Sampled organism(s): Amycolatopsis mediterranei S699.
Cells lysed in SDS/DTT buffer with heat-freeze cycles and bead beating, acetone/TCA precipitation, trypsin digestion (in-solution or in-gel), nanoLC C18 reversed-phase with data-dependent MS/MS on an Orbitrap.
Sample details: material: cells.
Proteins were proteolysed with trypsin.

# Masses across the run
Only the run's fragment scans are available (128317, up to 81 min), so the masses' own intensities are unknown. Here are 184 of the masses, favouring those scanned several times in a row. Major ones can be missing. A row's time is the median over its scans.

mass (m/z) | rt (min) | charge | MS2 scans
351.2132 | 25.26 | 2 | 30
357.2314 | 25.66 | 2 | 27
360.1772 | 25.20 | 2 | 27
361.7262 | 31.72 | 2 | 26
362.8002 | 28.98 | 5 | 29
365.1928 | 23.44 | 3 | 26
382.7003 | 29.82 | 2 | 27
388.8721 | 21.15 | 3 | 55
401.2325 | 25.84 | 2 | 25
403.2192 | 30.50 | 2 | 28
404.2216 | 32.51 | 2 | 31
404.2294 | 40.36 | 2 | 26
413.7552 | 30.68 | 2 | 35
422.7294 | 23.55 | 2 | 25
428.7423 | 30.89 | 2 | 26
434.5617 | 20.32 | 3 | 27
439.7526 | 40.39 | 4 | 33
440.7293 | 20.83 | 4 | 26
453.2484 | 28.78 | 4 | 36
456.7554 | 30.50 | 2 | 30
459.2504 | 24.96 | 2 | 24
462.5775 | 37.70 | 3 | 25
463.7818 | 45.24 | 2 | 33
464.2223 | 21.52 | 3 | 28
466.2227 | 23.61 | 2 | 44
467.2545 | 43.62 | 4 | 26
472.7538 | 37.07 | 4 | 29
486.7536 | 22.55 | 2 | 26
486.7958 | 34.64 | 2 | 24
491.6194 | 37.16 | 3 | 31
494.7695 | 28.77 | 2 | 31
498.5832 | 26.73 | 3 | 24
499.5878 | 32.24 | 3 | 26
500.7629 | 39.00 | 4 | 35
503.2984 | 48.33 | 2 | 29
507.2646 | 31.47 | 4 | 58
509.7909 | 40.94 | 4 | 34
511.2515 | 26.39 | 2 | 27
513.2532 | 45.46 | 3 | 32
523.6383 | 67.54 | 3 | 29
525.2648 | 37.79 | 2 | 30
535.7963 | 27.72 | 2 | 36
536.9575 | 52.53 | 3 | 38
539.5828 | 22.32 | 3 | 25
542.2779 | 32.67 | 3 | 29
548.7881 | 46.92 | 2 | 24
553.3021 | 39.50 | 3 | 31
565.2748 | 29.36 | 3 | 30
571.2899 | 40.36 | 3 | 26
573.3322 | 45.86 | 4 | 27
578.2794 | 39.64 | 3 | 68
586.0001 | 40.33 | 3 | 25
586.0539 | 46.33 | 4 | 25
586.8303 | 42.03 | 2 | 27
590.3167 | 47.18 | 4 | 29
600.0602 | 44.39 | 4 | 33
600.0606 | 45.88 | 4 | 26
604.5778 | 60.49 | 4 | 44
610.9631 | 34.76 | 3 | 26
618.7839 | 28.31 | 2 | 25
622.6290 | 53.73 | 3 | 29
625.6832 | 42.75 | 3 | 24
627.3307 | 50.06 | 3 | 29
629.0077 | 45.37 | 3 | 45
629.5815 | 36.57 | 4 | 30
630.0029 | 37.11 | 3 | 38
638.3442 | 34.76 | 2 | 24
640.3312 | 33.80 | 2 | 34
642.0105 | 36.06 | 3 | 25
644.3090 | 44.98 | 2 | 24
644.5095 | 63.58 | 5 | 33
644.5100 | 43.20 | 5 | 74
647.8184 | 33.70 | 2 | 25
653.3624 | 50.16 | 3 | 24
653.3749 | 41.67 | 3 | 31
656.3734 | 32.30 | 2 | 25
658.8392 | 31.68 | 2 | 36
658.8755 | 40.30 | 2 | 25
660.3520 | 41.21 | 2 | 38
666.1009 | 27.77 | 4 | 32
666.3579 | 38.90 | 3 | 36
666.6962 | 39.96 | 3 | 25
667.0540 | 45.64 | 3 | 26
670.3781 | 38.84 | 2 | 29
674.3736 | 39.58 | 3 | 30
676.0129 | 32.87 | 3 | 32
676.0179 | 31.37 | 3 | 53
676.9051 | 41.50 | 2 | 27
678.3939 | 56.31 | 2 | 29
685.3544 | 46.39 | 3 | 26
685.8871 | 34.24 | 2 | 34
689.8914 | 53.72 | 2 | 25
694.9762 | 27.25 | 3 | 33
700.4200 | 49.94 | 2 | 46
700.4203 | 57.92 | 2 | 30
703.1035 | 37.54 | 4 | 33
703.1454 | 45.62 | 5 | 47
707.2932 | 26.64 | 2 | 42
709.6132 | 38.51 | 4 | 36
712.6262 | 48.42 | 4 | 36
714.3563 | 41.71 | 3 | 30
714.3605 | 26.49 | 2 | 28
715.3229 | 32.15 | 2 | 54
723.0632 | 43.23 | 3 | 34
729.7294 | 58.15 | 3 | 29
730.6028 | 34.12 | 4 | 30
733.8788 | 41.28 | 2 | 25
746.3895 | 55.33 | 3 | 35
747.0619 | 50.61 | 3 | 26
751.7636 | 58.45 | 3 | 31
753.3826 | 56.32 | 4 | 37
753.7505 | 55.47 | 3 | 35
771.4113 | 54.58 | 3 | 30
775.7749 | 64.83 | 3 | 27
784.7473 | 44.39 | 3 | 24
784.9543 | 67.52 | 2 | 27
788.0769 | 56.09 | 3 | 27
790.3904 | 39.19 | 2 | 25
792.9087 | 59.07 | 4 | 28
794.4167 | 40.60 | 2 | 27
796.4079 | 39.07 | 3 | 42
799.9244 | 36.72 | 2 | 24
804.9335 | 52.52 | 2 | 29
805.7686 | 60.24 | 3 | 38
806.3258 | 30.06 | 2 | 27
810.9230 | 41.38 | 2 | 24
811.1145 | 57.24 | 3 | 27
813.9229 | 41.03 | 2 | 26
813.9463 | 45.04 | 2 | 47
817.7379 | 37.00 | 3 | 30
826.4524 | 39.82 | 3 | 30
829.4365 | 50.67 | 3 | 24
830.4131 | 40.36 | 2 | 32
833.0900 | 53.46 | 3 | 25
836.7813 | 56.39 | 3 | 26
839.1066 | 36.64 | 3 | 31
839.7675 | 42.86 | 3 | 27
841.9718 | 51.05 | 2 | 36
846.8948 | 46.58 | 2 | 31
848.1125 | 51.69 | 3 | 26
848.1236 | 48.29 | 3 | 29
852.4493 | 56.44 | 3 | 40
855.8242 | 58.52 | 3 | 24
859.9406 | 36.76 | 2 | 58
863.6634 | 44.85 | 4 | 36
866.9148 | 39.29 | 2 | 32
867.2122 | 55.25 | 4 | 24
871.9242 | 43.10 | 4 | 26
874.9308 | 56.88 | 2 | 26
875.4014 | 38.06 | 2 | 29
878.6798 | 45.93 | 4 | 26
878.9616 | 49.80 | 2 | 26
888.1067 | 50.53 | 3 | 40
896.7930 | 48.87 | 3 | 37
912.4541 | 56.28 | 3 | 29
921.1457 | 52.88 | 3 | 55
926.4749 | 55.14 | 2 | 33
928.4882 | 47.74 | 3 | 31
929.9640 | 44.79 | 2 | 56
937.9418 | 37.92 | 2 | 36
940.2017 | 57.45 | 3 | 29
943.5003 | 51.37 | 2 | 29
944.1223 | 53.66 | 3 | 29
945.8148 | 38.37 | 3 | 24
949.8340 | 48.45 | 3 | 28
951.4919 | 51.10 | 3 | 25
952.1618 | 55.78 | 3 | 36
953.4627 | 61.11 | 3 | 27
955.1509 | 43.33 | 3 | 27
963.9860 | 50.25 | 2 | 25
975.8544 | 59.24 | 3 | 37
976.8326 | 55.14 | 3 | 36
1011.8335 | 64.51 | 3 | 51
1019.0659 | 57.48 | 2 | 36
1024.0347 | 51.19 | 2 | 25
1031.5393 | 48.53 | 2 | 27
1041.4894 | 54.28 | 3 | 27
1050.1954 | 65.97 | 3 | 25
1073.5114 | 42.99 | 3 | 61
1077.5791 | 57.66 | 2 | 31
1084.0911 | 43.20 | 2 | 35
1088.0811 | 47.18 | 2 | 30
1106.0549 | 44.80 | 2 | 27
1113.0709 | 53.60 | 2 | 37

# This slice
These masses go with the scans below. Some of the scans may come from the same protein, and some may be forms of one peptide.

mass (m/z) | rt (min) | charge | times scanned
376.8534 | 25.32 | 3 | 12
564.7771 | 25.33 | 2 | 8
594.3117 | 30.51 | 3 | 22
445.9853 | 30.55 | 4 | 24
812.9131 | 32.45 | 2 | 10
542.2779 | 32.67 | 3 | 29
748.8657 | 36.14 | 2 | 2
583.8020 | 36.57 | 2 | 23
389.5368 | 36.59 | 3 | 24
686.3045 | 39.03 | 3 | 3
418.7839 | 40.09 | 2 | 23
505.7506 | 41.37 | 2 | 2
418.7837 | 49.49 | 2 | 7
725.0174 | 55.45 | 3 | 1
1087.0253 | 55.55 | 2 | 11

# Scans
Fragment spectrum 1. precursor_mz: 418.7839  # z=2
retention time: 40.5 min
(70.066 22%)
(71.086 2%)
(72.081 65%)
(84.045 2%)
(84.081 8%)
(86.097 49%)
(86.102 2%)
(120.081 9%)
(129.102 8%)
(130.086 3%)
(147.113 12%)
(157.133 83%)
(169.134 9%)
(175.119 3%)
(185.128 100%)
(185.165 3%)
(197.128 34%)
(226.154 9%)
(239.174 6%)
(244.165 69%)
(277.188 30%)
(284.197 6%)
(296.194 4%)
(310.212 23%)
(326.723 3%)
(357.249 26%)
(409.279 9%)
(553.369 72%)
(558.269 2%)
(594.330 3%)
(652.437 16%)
Fragment matches: 147.113 y1 | 244.165 y2 | 357.249 y3 | 553.369 y5 | 277.188 y5²⁺ | 652.437 y6 | 326.723 y6²⁺ | 185.128 b2 | 284.197 b3 | 129.102 y1-H2O | 130.086 y1-NH3 | 226.154 y2-H2O | 157.133 a2 | 169.134 internal-VP-CO | 197.128 internal-VP | 296.194 internal-VPV | 310.212 internal-LVP | 409.279 internal-LVPV | 70.066 imm. P | 72.081 imm. V | 84.081 imm. K-NH3 | 86.097 imm. L/I
Peptide: ALVPVLPK
Chance of being right: 99%
Other possibilities: none found
Protein: Polyribonucleotide nucleotidyltransferase (pnp, A0A9R0UBP2)

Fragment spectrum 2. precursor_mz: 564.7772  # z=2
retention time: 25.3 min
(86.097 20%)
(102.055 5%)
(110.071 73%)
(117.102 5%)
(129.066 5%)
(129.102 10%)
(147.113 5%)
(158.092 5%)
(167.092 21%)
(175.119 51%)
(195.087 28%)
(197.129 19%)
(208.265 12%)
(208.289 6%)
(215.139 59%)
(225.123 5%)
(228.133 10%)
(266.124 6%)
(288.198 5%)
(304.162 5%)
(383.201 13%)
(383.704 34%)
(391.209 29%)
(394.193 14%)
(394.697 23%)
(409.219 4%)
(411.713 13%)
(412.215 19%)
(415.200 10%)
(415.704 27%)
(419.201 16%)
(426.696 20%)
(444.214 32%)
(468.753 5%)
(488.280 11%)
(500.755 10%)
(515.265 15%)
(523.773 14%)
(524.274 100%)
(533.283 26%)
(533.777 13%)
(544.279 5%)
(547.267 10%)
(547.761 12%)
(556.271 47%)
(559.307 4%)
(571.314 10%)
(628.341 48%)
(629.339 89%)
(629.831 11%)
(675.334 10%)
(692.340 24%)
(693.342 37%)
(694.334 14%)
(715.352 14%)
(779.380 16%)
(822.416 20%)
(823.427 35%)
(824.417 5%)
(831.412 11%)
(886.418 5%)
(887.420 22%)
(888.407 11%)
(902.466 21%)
Fragment matches: 175.119 y1 | 304.162 y2 | 488.280 y4 | 692.340 y6 | 415.200 y7²⁺ | 886.418 y8 | 158.092 y1-NH3 | 628.341 y6-CH4SO | 383.201 y7-CH4SO²⁺ | 822.416 y8-CH4SO | 225.123 b2-H2O | 419.201 b4-H2O | 102.055 a1 | 215.139 a2 | 556.271 prec-NH3²⁺ | 86.097 imm. L/I | 110.071 imm. H
Peptide: EIGHGM(+15.99)LAER
Chance of being right: 99%
Other possibilities: none found
Protein: Polyribonucleotide nucleotidyltransferase (pnp, A0A9R0UBP2)

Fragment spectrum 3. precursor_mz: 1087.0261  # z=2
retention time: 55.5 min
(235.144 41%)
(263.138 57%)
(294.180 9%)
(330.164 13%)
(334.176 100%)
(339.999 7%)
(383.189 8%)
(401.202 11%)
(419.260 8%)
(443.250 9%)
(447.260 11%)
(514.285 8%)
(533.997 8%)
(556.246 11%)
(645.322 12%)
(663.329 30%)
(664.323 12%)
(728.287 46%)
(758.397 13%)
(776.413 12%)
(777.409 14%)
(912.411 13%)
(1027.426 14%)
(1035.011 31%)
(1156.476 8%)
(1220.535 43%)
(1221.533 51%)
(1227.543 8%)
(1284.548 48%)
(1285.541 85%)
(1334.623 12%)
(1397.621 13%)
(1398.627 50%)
Fragment matches: 294.180 y2 | 556.246 y4 | 728.287 y6 | 912.411 y8 | 1027.426 y9 | 1156.476 y10 | 1284.548 y12 | 1397.621 y13 | 263.138 b2 | 334.176 b3 | 447.260 b4 | 663.329 b6 | 776.413 b7 | 1220.535 y12-CH4SO | 645.322 b6-H2O | 758.397 b7-H2O | 235.144 a2 | 330.164 internal-LTD | 401.202 internal-ALTD | 443.250 internal-LTDI | 1221.533 y12-CH4SO+i
Peptide: YVALTDILGAEDALGDM(+15.99)DFK
Chance of being right: 99%
Other possibilities: none found
Protein: Polyribonucleotide nucleotidyltransferase (pnp, A0A9R0UBP2)

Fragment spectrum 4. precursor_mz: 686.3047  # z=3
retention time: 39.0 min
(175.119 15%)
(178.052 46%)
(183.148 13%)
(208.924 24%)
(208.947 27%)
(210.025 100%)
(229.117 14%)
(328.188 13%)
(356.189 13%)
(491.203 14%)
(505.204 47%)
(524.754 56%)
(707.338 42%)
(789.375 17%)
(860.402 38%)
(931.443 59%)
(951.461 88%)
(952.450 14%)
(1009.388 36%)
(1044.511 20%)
Fragment matches: 175.119 y1 | 707.338 y7 | 951.461 y9 | 524.754 y10²⁺ | 1009.388 b7 | 505.204 b7²⁺
Peptide: YM(+15.99)HHYNFPPFSTGETGR
Chance of being right: 90%
Other possibilities: none found
Protein: Polyribonucleotide nucleotidyltransferase (pnp, A0A9R0UBP2)

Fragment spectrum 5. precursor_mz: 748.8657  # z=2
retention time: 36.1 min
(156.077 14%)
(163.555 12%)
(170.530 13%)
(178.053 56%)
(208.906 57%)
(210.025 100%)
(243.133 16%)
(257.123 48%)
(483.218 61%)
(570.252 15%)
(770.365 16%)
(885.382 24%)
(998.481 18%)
Fragment matches: 156.077 y1 | 257.123 y2 | 483.218 y4 | 570.252 y5 | 770.365 y7 | 885.382 y8 | 998.481 y9 | 243.133 b2
Peptide: LEQQIDSLSPETH
Chance of being right: 99%
Other possibilities: none found
Protein: Polyribonucleotide nucleotidyltransferase (pnp, A0A9R0UBP2)

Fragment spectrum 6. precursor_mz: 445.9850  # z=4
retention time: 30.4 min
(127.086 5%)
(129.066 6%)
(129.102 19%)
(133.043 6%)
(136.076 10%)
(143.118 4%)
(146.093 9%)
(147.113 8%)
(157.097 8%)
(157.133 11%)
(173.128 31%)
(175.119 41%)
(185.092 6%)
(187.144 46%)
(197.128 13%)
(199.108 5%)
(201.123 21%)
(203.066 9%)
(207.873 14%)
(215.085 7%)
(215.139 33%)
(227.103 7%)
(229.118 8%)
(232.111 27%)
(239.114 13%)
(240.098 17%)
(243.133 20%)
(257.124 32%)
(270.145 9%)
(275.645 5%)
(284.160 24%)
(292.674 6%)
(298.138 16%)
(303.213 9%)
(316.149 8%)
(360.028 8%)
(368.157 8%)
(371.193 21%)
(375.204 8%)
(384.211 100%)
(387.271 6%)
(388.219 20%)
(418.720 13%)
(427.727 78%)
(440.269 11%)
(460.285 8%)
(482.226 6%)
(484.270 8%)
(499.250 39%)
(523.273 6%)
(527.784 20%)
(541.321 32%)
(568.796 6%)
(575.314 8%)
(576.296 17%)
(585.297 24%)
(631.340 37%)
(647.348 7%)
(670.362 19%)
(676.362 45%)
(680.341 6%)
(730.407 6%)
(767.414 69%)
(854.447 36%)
Against scan 5, the neutral mass is about 284.19 Da heavier. Shared peaks include scan 5's b2. Shifted by that mass: scan 5's y1 to 440.269 (y3 here), y2 to 541.321 (y4 here), y4 to 767.414 (y6 here), y5 to 854.447 (y7 here).
Fragment matches: 175.119 y1 | 303.213 y2 | 440.269 y3 | 541.321 y4 | 670.362 y5 | 767.414 y6 | 384.211 y6²⁺ | 854.447 y7 | 427.727 y7²⁺ | 484.270 y8²⁺ | 527.784 y9²⁺ | 585.297 y10²⁺ | 243.133 b2 | 371.193 b3 | 499.250 b4 | 375.204 y6-H2O²⁺ | 418.720 y7-H2O²⁺ | 576.296 y10-H2O²⁺ | 482.226 b4-NH3 | 215.139 a2 | 157.097 internal-SP-CO | 173.128 internal-SL-CO | 185.092 internal-SP | 199.108 internal-PE-CO | 201.123 internal-SL | 203.066 internal-DS | 227.103 internal-PE | 229.118 internal-ID | 239.114 internal-TH | 257.124 internal-QQ | 298.138 internal-IDS-H2O | 316.149 internal-IDS | 368.157 internal-ETH
Peptide: LEQQIDSLSPETHKR
Chance of being right: 99%
Other possibilities: none found
Protein: Polyribonucleotide nucleotidyltransferase (pnp, A0A9R0UBP2)

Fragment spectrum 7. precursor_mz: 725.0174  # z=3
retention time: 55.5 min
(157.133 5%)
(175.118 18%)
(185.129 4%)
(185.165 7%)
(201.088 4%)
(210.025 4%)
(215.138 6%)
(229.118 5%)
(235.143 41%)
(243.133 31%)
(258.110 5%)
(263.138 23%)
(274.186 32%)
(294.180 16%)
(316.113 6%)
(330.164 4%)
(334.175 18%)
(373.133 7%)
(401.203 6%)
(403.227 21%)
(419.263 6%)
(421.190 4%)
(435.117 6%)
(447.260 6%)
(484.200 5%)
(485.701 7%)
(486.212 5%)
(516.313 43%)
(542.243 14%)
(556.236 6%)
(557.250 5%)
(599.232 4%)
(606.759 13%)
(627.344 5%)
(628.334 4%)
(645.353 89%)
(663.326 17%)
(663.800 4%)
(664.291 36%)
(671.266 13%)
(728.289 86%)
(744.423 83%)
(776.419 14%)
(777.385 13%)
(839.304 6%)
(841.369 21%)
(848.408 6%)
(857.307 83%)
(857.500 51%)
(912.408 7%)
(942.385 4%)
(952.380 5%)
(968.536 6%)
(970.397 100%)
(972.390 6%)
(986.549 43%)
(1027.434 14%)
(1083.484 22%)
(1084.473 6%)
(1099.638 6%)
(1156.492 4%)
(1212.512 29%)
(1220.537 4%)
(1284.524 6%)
The same neutral mass as scan 3, at another charge and at about the same time. The peaks in common include that scan's b7, y2, y4, y6, y8, y9, y10 and y12.
Fragment matches: 294.180 y2 | 556.236 y4 | 671.266 y5 | 728.289 y6 | 841.369 y7 | 421.190 y7²⁺ | 912.408 y8 | 1027.434 y9 | 1156.492 y10 | 1284.524 y12 | 263.138 b2 | 334.175 b3 | 447.260 b4 | 663.326 b6 | 776.419 b7 | 664.291 y6-CH4SO | 848.408 y8-CH4SO | 1220.537 y12-CH4SO | 235.143 a2 | 419.263 a4 | 258.110 internal-GAE | 316.113 internal-AED | 330.164 internal-LTD | 373.133 internal-GAED | 401.203 internal-ALTD | 435.117 internal-GDM(+15.99)D
Peptide: YVALTDILGAEDALGDM(+15.99)DFK
Chance of being right: 99%
Other possibilities: none found
Protein: Polyribonucleotide nucleotidyltransferase (pnp, A0A9R0UBP2)

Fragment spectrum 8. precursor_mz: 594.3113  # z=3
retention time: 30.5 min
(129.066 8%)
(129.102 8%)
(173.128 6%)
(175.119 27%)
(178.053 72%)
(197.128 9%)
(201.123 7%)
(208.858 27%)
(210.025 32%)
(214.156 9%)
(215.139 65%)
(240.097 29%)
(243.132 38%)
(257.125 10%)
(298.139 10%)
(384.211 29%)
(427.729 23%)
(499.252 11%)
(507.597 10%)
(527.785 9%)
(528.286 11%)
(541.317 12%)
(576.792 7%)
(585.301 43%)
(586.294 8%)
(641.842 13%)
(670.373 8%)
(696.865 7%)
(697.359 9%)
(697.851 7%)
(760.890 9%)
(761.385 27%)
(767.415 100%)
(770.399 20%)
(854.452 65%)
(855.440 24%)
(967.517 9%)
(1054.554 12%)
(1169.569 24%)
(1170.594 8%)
Same neutral mass as scan 6, at another charge and at about the same time. Shared peaks include that scan's y4, y5, y6, y6²⁺, y7, y7²⁺, y9²⁺ and y10²⁺.
Fragment matches: 175.119 y1 | 541.317 y4 | 670.373 y5 | 767.415 y6 | 384.211 y6²⁺ | 854.452 y7 | 427.729 y7²⁺ | 967.517 y8 | 1054.554 y9 | 527.785 y9²⁺ | 1169.569 y10 | 585.301 y10²⁺ | 641.842 y11²⁺ | 243.132 b2 | 499.252 b4 | 576.792 y10-NH3²⁺ | 696.865 y12-H2O²⁺ | 697.359 y12-NH3²⁺ | 760.890 y13-H2O²⁺ | 761.385 y13-NH3²⁺ | 215.139 a2 | 173.128 internal-SL-CO | 201.123 internal-SL | 257.125 internal-QQ | 528.286 y9²⁺+i
Peptide: LEQQIDSLSPETHKR
Chance of being right: 99%
Other possibilities: none found
Protein: Polyribonucleotide nucleotidyltransferase (pnp, A0A9R0UBP2)

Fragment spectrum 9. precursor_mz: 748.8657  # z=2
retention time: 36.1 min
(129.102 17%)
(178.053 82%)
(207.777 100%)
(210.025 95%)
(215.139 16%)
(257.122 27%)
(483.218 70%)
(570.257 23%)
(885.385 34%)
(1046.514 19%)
Same precursor as scan 5 and at about the same time. Shared peaks include scan 5's y2, y4, y5 and y8.
Fragment matches: 257.122 y2 | 483.218 y4 | 570.257 y5 | 885.385 y8 | 215.139 a2
Peptide: LEQQIDSLSPETH
Chance of being right: 90%
Other possibilities: none found
Protein: Polyribonucleotide nucleotidyltransferase (pnp, A0A9R0UBP2)

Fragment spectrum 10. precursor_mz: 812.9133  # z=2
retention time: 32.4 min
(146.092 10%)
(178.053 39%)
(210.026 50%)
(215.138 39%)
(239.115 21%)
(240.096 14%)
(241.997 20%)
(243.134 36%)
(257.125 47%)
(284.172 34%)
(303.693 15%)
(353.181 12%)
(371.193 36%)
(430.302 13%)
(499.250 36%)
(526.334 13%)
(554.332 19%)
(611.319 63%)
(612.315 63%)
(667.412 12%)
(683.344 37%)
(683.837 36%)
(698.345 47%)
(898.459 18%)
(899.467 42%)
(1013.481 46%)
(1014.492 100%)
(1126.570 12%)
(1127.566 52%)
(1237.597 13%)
Compared with scan 5, this peptide measures about 128.10 Da heavier. Shared peaks include scan 5's b2. Shifted by that mass: scan 5's y1 to 284.172 (y2 here), y4 to 611.319 (y5 here), y5 to 698.345 (y6 here), y7 to 898.459 (y8 here), y8 to 1013.481 (y9 here).
Fragment matches: 284.172 y2 | 611.319 y5 | 698.345 y6 | 898.459 y8 | 1013.481 y9 | 1126.570 y10 | 243.134 b2 | 371.193 b3 | 499.250 b4 | 1014.492 b9 | 1237.597 y11-NH3 | 683.344 y12-NH3²⁺ | 353.181 b3-H2O | 215.138 a2 | 239.115 internal-TH | 257.125 internal-QQ
Peptide: LEQQIDSLSPETHK
Chance of being right: 99%
Other possibilities: none found
Protein: Polyribonucleotide nucleotidyltransferase (pnp, A0A9R0UBP2)

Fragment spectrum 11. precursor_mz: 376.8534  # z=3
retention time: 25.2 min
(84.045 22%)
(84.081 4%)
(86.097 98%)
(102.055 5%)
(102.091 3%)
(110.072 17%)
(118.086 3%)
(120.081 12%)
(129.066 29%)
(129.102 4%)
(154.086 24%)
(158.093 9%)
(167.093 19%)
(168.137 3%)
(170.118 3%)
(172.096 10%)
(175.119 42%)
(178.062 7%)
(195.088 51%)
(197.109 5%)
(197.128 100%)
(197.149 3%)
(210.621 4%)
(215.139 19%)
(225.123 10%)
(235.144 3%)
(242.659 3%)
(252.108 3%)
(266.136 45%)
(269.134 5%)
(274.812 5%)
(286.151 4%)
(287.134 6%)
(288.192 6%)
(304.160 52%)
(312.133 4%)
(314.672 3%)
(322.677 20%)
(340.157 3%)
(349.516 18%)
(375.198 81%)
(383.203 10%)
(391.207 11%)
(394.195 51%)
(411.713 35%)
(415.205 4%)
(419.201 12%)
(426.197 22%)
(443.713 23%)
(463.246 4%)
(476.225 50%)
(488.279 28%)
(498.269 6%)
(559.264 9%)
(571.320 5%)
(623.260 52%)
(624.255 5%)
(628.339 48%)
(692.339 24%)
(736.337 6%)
The same neutral mass as scan 2, at another charge and at about the same time. Shared peaks include scan 2's y1, y2, y4, y6 and y7²⁺.
Fragment matches: 175.119 y1 | 304.160 y2 | 375.198 y3 | 488.279 y4 | 692.339 y6 | 415.205 y7²⁺ | 443.713 y8²⁺ | 158.093 y1-NH3 | 286.151 y2-H2O | 287.134 y2-NH3 | 571.320 y5-CH4SO | 628.339 y6-CH4SO | 383.203 y7-CH4SO²⁺ | 411.713 y8-CH4SO²⁺ | 225.123 b2-H2O | 419.201 b4-H2O | 476.225 b5-H2O | 623.260 b6-H2O | 312.133 b6-H2O²⁺ | 736.337 b7-H2O | 102.055 a1 | 215.139 a2 | 167.093 internal-GH-CO | 195.088 internal-GH | 252.108 internal-GHG | 84.045 imm. E-H2O | 86.097 imm. L/I | 110.072 imm. H
Peptide: EIGHGM(+15.99)LAER
Chance of being right: 99%
Other possibilities: none found
Protein: Polyribonucleotide nucleotidyltransferase (pnp, A0A9R0UBP2)

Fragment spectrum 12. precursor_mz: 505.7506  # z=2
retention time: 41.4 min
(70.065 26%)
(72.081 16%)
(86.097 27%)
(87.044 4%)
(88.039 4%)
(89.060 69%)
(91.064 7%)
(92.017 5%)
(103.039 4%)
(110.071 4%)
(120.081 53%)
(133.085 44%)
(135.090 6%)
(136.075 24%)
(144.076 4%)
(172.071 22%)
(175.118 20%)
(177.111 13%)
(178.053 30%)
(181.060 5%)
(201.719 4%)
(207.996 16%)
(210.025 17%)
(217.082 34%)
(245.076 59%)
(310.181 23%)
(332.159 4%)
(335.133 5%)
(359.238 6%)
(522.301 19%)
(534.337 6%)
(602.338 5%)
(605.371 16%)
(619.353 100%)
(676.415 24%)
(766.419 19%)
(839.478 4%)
Fragment matches: 175.118 y1 | 359.238 y3 | 522.301 y4 | 619.353 y5 | 310.181 y5²⁺ | 766.419 y6 | 245.076 b2 | 88.039 a1 | 217.082 a2 | 332.159 internal-PYA | 70.065 imm. P | 86.097 imm. L/I | 120.081 imm. F | 136.075 imm. Y
Peptide: DEFPYAIR
Chance of being right: 99%
Other possibilities: none found
Protein: Polyribonucleotide nucleotidyltransferase (pnp, A0A9R0UBP2)

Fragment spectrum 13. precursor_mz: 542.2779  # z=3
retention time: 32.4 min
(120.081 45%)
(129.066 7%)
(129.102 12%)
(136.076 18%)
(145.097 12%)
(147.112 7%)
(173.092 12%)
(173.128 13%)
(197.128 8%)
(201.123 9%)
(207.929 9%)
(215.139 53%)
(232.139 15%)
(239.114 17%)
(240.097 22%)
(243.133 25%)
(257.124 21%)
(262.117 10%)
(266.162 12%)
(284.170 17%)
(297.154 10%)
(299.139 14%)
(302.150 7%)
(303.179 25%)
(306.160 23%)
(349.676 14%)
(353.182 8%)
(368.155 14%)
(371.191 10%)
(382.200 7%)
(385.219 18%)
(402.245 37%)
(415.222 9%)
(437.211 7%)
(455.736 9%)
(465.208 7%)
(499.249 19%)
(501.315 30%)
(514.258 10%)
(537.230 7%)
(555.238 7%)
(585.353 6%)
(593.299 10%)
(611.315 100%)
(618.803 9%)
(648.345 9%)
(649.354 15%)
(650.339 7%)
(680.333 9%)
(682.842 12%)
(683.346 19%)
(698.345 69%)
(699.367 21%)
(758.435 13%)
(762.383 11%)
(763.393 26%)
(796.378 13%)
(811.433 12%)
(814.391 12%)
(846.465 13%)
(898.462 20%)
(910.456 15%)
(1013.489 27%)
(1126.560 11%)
The same neutral mass as scan 10, at another charge and at about the same time. Shared peaks include scan 10's b3, b4, y2, y5, y6, y8, y9 and y10.
Fragment matches: 147.112 y1 | 284.170 y2 | 385.219 y3 | 514.258 y4 | 611.315 y5 | 306.160 y5²⁺ | 698.345 y6 | 349.676 y6²⁺ | 811.433 y7 | 898.462 y8 | 1013.489 y9 | 1126.560 y10 | 243.133 b2 | 371.191 b3 | 499.249 b4 | 814.391 b7 | 129.102 y1-H2O | 266.162 y2-H2O | 593.299 y5-H2O | 297.154 y5-H2O²⁺ | 680.333 y6-H2O | 682.842 y12-H2O²⁺ | 353.182 b3-H2O | 796.378 b7-H2O | 910.456 b8-NH3 | 215.139 a2 | 173.128 internal-SL-CO | 201.123 internal-SL | 239.114 internal-TH | 257.124 internal-QQ | 368.155 internal-ETH | 465.208 internal-PETH | 683.346 y12-H2O²⁺+i
Peptide: LEQQIDSLSPETHK
Chance of being right: 99%
Other possibilities: none found
Protein: Polyribonucleotide nucleotidyltransferase (pnp, A0A9R0UBP2)
Likely co-fragmented peptide: ATFNM(+15.99)VVAGR, charge 2, m/z 541.28; its peaks: 173.092 b2 | 232.139 y2 | 303.179 y3 | 402.245 y4 | 501.315 y5 | 648.345 y6

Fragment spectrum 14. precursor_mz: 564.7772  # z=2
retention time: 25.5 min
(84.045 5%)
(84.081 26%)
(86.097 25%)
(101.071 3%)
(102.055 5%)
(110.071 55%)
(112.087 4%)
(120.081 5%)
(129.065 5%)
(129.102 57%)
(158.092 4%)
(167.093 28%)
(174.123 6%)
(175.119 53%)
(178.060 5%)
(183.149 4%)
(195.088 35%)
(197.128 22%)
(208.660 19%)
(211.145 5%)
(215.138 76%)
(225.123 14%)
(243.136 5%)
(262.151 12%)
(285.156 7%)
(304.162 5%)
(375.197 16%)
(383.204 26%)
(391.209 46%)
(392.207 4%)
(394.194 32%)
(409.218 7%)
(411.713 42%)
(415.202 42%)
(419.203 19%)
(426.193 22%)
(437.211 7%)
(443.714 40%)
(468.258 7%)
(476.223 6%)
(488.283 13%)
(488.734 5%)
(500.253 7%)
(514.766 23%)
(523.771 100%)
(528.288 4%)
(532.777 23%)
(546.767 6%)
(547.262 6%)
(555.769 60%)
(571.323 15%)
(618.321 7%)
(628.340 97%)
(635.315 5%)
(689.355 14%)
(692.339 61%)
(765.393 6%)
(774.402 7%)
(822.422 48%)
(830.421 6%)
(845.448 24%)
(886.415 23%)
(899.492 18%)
Same precursor as scan 2 and at about the same time. Recurring here: that scan's y1, y2, y4, y6, y7²⁺ and y8.
Fragment matches: 175.119 y1 | 304.162 y2 | 375.197 y3 | 488.283 y4 | 635.315 y5 | 692.339 y6 | 415.202 y7²⁺ | 886.415 y8 | 443.714 y8²⁺ | 500.253 y9²⁺ | 243.136 b2 | 437.211 b4 | 158.092 y1-NH3 | 571.323 y5-CH4SO | 628.340 y6-CH4SO | 383.204 y7-CH4SO²⁺ | 822.422 y8-CH4SO | 411.713 y8-CH4SO²⁺ | 468.258 y9-CH4SO²⁺ | 225.123 b2-H2O | 419.203 b4-H2O | 476.223 b5-H2O | 102.055 a1 | 215.138 a2 | 409.218 a4 | 532.777 prec-CH4SO²⁺ | 555.769 prec-H2O²⁺ | 84.045 imm. E-H2O | 86.097 imm. L/I | 110.071 imm. H | 112.087 imm. R-NH3
Peptide: EIGHGM(+15.99)LAER
Chance of being right: 99%
Other possibilities: none found
Protein: Polyribonucleotide nucleotidyltransferase (pnp, A0A9R0UBP2)

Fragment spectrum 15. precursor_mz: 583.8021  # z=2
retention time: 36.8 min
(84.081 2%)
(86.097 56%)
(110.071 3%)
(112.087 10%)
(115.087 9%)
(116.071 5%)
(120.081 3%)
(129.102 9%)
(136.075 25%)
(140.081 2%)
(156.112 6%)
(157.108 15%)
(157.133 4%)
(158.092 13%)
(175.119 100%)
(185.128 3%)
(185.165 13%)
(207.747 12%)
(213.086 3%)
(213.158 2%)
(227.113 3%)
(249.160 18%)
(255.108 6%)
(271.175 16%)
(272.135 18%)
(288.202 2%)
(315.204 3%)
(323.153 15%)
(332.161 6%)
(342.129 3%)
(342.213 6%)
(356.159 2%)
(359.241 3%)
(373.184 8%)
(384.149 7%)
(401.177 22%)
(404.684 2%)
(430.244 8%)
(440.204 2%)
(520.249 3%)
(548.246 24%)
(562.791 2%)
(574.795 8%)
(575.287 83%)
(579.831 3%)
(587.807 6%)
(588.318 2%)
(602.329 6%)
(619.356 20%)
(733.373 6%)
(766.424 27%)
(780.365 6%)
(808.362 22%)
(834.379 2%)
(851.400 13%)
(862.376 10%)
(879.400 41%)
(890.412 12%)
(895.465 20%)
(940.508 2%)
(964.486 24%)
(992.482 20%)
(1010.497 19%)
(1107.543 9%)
Relative to scan 12, the neutral mass is about 156.10 Da heavier. Recurring here: scan 12's y1, y3, y5 and y6. Shifted by that mass: that scan's b2 to 401.177 (b3 here).
Fragment matches: 175.119 y1 | 288.202 y2 | 359.241 y3 | 619.356 y5 | 766.424 y6 | 895.465 y7 | 1010.497 y8 | 272.135 b2 | 401.177 b3 | 548.246 b4 | 323.153 b5²⁺ | 808.362 b6 | 404.684 b6²⁺ | 879.400 b7 | 440.204 b7²⁺ | 992.482 b8 | 157.108 y1-H2O | 158.092 y1-NH3 | 271.175 y2-NH3 | 342.213 y3-NH3 | 602.329 y5-NH3 | 255.108 b2-NH3 | 384.149 b3-NH3 | 862.376 b7-NH3 | 373.184 a3 | 520.249 a4 | 780.365 a6 | 851.400 a7 | 964.486 a8 | 574.795 prec-H2O²⁺ | 575.287 prec-NH3²⁺ | 157.133 internal-AI-CO | 185.128 internal-AI | 332.161 internal-PYA | 86.097 imm. L/I | 112.087 imm. R-NH3 | 120.081 imm. F | 136.075 imm. Y
Peptide: RDEFPYAIR
Chance of being right: 99%
Other possibilities: none found
Protein: Polyribonucleotide nucleotidyltransferase (pnp, A0A9R0UBP2)

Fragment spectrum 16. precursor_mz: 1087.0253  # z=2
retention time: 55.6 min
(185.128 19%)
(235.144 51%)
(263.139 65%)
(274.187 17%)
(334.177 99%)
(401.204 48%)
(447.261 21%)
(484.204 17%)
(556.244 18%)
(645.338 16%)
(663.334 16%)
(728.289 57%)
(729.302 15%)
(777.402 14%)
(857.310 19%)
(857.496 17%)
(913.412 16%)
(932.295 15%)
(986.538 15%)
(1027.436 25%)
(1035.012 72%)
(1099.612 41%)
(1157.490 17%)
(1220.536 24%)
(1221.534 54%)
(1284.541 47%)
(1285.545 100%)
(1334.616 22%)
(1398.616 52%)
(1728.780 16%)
The same precursor as scan 3 and at about the same time. The peaks in common include that scan's b2, b3, b4, b6, y4, y6, y9 and y12.
Fragment matches: 556.244 y4 | 728.289 y6 | 1027.436 y9 | 1284.541 y12 | 263.139 b2 | 334.177 b3 | 447.261 b4 | 663.334 b6 | 1220.536 y12-CH4SO | 235.144 a2 | 401.204 internal-ALTD
Peptide: YVALTDILGAEDALGDM(+15.99)DFK
Chance of being right: 90%
Other possibilities: none found
Protein: Polyribonucleotide nucleotidyltransferase (pnp, A0A9R0UBP2)

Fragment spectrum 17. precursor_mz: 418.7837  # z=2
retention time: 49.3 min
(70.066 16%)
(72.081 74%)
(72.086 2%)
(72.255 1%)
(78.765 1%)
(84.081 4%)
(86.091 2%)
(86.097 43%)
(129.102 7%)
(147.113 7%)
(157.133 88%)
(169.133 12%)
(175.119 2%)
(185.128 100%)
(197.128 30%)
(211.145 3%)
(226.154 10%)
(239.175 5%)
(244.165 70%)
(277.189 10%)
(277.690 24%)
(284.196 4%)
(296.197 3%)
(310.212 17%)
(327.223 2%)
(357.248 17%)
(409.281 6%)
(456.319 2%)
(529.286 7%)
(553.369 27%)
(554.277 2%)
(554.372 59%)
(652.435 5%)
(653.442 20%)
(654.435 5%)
The same precursor as scan 1, but 9 min later. Shared peaks include that scan's b2, b3, y1, y2, y3, y5, y5²⁺ and y6.
Fragment matches: 147.113 y1 | 244.165 y2 | 357.248 y3 | 456.319 y4 | 553.369 y5 | 277.189 y5²⁺ | 652.435 y6 | 185.128 b2 | 284.196 b3 | 129.102 y1-H2O | 226.154 y2-H2O | 157.133 a2 | 169.133 internal-VP-CO | 197.128 internal-VP | 211.145 internal-LP | 296.197 internal-VPV | 310.212 internal-LVP | 409.281 internal-LVPV | 70.066 imm. P | 72.081 imm. V | 84.081 imm. K-NH3 | 86.097 imm. L/I
Peptide: ALVPVLPK
Chance of being right: 99%
Other possibilities: none found
Protein: Polyribonucleotide nucleotidyltransferase (pnp, A0A9R0UBP2)

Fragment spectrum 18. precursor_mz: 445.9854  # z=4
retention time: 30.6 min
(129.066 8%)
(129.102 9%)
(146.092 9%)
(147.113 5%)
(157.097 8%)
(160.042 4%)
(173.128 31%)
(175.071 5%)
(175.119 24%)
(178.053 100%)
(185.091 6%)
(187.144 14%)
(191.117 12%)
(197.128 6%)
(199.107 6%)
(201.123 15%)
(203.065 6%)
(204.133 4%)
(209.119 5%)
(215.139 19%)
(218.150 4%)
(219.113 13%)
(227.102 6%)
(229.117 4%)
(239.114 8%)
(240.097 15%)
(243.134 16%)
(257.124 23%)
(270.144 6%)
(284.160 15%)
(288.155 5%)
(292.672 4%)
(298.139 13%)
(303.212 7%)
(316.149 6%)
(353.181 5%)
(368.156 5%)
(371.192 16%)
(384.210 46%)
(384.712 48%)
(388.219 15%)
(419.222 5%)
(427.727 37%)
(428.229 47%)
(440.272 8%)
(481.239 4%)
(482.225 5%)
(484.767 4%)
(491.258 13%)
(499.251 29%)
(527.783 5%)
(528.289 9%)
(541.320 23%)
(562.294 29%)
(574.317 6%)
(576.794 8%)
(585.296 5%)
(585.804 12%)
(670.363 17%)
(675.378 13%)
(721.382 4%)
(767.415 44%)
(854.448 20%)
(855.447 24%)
The same neutral mass as scan 8, at another charge and at about the same time. Shared peaks include scan 8's y4, y5, y6, y6²⁺, y7, y7²⁺, y9²⁺ and y10²⁺.
Fragment matches: 175.119 y1 | 303.212 y2 | 440.272 y3 | 541.320 y4 | 670.363 y5 | 767.415 y6 | 384.210 y6²⁺ | 854.448 y7 | 427.727 y7²⁺ | 527.783 y9²⁺ | 585.296 y10²⁺ | 428.229 y11³⁺ | 243.134 b2 | 371.192 b3 | 499.251 b4 | 353.181 b3-H2O | 481.239 b4-H2O | 482.225 b4-NH3 | 215.139 a2 | 157.097 internal-SP-CO | 173.128 internal-SL-CO | 175.071 internal-DS-CO | 185.091 internal-SP | 199.107 internal-PE-CO | 201.123 internal-SL | 203.065 internal-DS | 227.102 internal-PE | 229.117 internal-ID | 239.114 internal-TH | 257.124 internal-QQ | 270.144 internal-SLS-H2O | 288.155 internal-SLS | 298.139 internal-IDS-H2O | 316.149 internal-IDS | 368.156 internal-ETH
Peptide: LEQQIDSLSPETHKR
Chance of being right: 99%
Other possibilities: none found
Protein: Polyribonucleotide nucleotidyltransferase (pnp, A0A9R0UBP2)

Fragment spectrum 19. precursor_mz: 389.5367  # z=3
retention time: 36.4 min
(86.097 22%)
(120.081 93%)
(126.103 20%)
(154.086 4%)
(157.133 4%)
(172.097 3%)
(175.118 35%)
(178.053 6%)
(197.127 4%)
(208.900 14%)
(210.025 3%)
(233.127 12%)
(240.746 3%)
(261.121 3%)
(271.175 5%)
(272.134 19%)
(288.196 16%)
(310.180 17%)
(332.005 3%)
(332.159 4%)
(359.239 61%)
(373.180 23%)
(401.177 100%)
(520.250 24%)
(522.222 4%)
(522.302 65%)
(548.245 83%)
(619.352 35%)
Same neutral mass as scan 15, in a different charge state and at about the same time. Shared peaks include scan 15's b2, b3, b4, y1, y3 and y5.
Fragment matches: 175.118 y1 | 359.239 y3 | 522.302 y4 | 619.352 y5 | 310.180 y5²⁺ | 272.134 b2 | 401.177 b3 | 548.245 b4 | 271.175 y2-NH3 | 373.180 a3 | 520.250 a4 | 233.127 internal-PY-CO | 261.121 internal-PY | 332.159 internal-PYA | 86.097 imm. L/I | 120.081 imm. F
Peptide: RDEFPYAIR
Chance of being right: 99%
Other possibilities: none found
Protein: Polyribonucleotide nucleotidyltransferase (pnp, A0A9R0UBP2)

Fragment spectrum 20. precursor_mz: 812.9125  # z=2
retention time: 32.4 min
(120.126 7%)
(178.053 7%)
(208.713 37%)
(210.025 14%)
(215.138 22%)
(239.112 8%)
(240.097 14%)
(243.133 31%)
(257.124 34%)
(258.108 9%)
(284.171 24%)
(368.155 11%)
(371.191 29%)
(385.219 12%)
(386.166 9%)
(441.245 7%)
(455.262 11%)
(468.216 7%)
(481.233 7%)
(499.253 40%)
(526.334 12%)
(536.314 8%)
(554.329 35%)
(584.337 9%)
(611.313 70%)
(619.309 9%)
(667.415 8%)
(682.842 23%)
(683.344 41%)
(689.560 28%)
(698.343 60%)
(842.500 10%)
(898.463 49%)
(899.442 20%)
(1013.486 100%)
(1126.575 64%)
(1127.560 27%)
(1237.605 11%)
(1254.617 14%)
Same neutral mass as scan 13, at another charge and at about the same time. Shared peaks include that scan's b4, y2, y3, y5, y6, y8, y9 and y10.
Fragment matches: 284.171 y2 | 385.219 y3 | 611.313 y5 | 698.343 y6 | 898.463 y8 | 1013.486 y9 | 1126.575 y10 | 1254.617 y11 | 243.133 b2 | 371.191 b3 | 499.253 b4 | 1237.605 y11-NH3 | 619.309 y11-NH3²⁺ | 682.842 y12-H2O²⁺ | 481.233 b4-H2O | 215.138 a2 | 239.112 internal-TH | 240.097 internal-EQ-H2O | 257.124 internal-QQ | 258.108 internal-EQ | 368.155 internal-ETH | 386.166 internal-EQQ
Peptide: LEQQIDSLSPETHK
Chance of being right: 99%
Other possibilities: none found
Protein: Polyribonucleotide nucleotidyltransferase (pnp, A0A9R0UBP2)

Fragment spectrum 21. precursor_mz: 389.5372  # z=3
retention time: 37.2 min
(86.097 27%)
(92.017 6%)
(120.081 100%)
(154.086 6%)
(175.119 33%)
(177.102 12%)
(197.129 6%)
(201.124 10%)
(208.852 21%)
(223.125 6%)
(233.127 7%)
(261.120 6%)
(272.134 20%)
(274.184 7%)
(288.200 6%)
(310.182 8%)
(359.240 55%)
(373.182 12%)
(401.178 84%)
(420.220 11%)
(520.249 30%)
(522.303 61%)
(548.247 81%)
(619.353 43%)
Same neutral mass as scan 15, in a different charge state and at about the same time. Shared peaks include that scan's b2, b3, b4, y1, y2, y3 and y5.
Fragment matches: 175.119 y1 | 288.200 y2 | 359.240 y3 | 522.303 y4 | 619.353 y5 | 310.182 y5²⁺ | 272.134 b2 | 401.178 b3 | 548.247 b4 | 373.182 a3 | 520.249 a4 | 86.097 imm. L/I | 120.081 imm. F
Peptide: RDEFPYAIR
Chance of being right: 99%
Other possibilities: none found
Protein: Polyribonucleotide nucleotidyltransferase (pnp, A0A9R0UBP2)

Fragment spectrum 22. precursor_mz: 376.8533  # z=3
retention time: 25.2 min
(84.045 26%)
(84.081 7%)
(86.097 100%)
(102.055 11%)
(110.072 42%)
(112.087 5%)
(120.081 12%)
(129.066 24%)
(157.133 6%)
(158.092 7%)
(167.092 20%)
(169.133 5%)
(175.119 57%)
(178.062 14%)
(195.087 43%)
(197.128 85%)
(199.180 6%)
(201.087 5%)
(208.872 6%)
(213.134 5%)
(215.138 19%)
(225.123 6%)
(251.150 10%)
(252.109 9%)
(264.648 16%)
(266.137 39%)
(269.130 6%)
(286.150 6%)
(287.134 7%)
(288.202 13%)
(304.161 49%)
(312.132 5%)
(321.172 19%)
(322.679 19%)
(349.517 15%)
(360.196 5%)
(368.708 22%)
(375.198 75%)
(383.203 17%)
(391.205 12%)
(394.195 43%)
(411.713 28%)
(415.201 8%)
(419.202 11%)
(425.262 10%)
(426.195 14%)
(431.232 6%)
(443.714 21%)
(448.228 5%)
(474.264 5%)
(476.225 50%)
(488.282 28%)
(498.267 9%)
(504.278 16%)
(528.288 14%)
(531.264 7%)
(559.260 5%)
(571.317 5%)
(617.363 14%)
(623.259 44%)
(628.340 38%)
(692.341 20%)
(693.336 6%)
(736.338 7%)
Same precursor as scan 11 and at about the same time. Shared peaks include scan 11's y1, y2, y3, y4, y6, y7²⁺ and y8²⁺.
Fragment matches: 175.119 y1 | 304.161 y2 | 375.198 y3 | 488.282 y4 | 692.341 y6 | 415.201 y7²⁺ | 443.714 y8²⁺ | 158.092 y1-NH3 | 286.150 y2-H2O | 287.134 y2-NH3 | 571.317 y5-CH4SO | 628.340 y6-CH4SO | 383.203 y7-CH4SO²⁺ | 411.713 y8-CH4SO²⁺ | 225.123 b2-H2O | 419.202 b4-H2O | 476.225 b5-H2O | 623.259 b6-H2O | 312.132 b6-H2O²⁺ | 736.338 b7-H2O | 102.055 a1 | 215.138 a2 | 167.092 internal-GH-CO | 195.087 internal-GH | 201.087 internal-AE | 252.109 internal-GHG | 84.045 imm. E-H2O | 86.097 imm. L/I | 110.072 imm. H | 112.087 imm. R-NH3
Peptide: EIGHGM(+15.99)LAER
Chance of being right: 99%
Other possibilities: none found
Protein: Polyribonucleotide nucleotidyltransferase (pnp, A0A9R0UBP2)

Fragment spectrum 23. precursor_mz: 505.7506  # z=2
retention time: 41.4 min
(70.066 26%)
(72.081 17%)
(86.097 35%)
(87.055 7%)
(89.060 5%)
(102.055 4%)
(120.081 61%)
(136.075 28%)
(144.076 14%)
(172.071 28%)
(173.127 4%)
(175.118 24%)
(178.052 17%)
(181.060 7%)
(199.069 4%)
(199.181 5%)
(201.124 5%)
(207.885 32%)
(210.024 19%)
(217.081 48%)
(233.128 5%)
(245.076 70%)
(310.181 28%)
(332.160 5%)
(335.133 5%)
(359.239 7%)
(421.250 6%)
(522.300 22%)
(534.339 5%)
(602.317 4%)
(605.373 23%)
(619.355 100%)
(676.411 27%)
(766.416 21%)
The same precursor as scan 12 and at about the same time. Recurring here: scan 12's b2, y1, y3, y4, y5, y5²⁺ and y6.
Fragment matches: 175.118 y1 | 359.239 y3 | 522.300 y4 | 619.355 y5 | 310.181 y5²⁺ | 766.416 y6 | 245.076 b2 | 217.081 a2 | 332.160 internal-PYA | 70.066 imm. P | 86.097 imm. L/I | 102.055 imm. E | 120.081 imm. F | 136.075 imm. Y
Peptide: DEFPYAIR
Chance of being right: 99%
Other possibilities: none found
Protein: Polyribonucleotide nucleotidyltransferase (pnp, A0A9R0UBP2)

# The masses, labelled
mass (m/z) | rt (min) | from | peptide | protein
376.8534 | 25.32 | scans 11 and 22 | EIGHGM(+15.99)LAER | pnp
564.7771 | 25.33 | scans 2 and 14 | EIGHGM(+15.99)LAER | pnp
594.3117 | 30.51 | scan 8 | LEQQIDSLSPETHKR | pnp
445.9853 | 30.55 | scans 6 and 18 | LEQQIDSLSPETHKR | pnp
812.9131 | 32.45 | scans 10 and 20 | LEQQIDSLSPETHK | pnp
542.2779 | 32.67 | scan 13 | LEQQIDSLSPETHK | pnp
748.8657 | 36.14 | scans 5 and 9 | LEQQIDSLSPETH | pnp
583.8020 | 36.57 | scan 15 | RDEFPYAIR | pnp
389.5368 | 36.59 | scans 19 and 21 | RDEFPYAIR | pnp
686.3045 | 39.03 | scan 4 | YM(+15.99)HHYNFPPFSTGETGR | pnp
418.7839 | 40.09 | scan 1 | ALVPVLPK | pnp
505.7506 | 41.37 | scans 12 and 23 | DEFPYAIR | pnp
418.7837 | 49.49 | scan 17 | ALVPVLPK | pnp
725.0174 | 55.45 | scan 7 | YVALTDILGAEDALGDM(+15.99)DFK | pnp
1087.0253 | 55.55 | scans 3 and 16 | YVALTDILGAEDALGDM(+15.99)DFK | pnp

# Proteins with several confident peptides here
- Scans 1, 2, 3, 4, 5, 6, 7, 8, 9, 10, 11, 12, 13, 14, 15, 16, 17, 18, 19, 20, 21, 22 and 23: 9 peptides of Polyribonucleotide nucleotidyltransferase (pnp, A0A9R0UBP2). These scans cover residues 392-423, 431-457 and 510-529 of its 753 residues.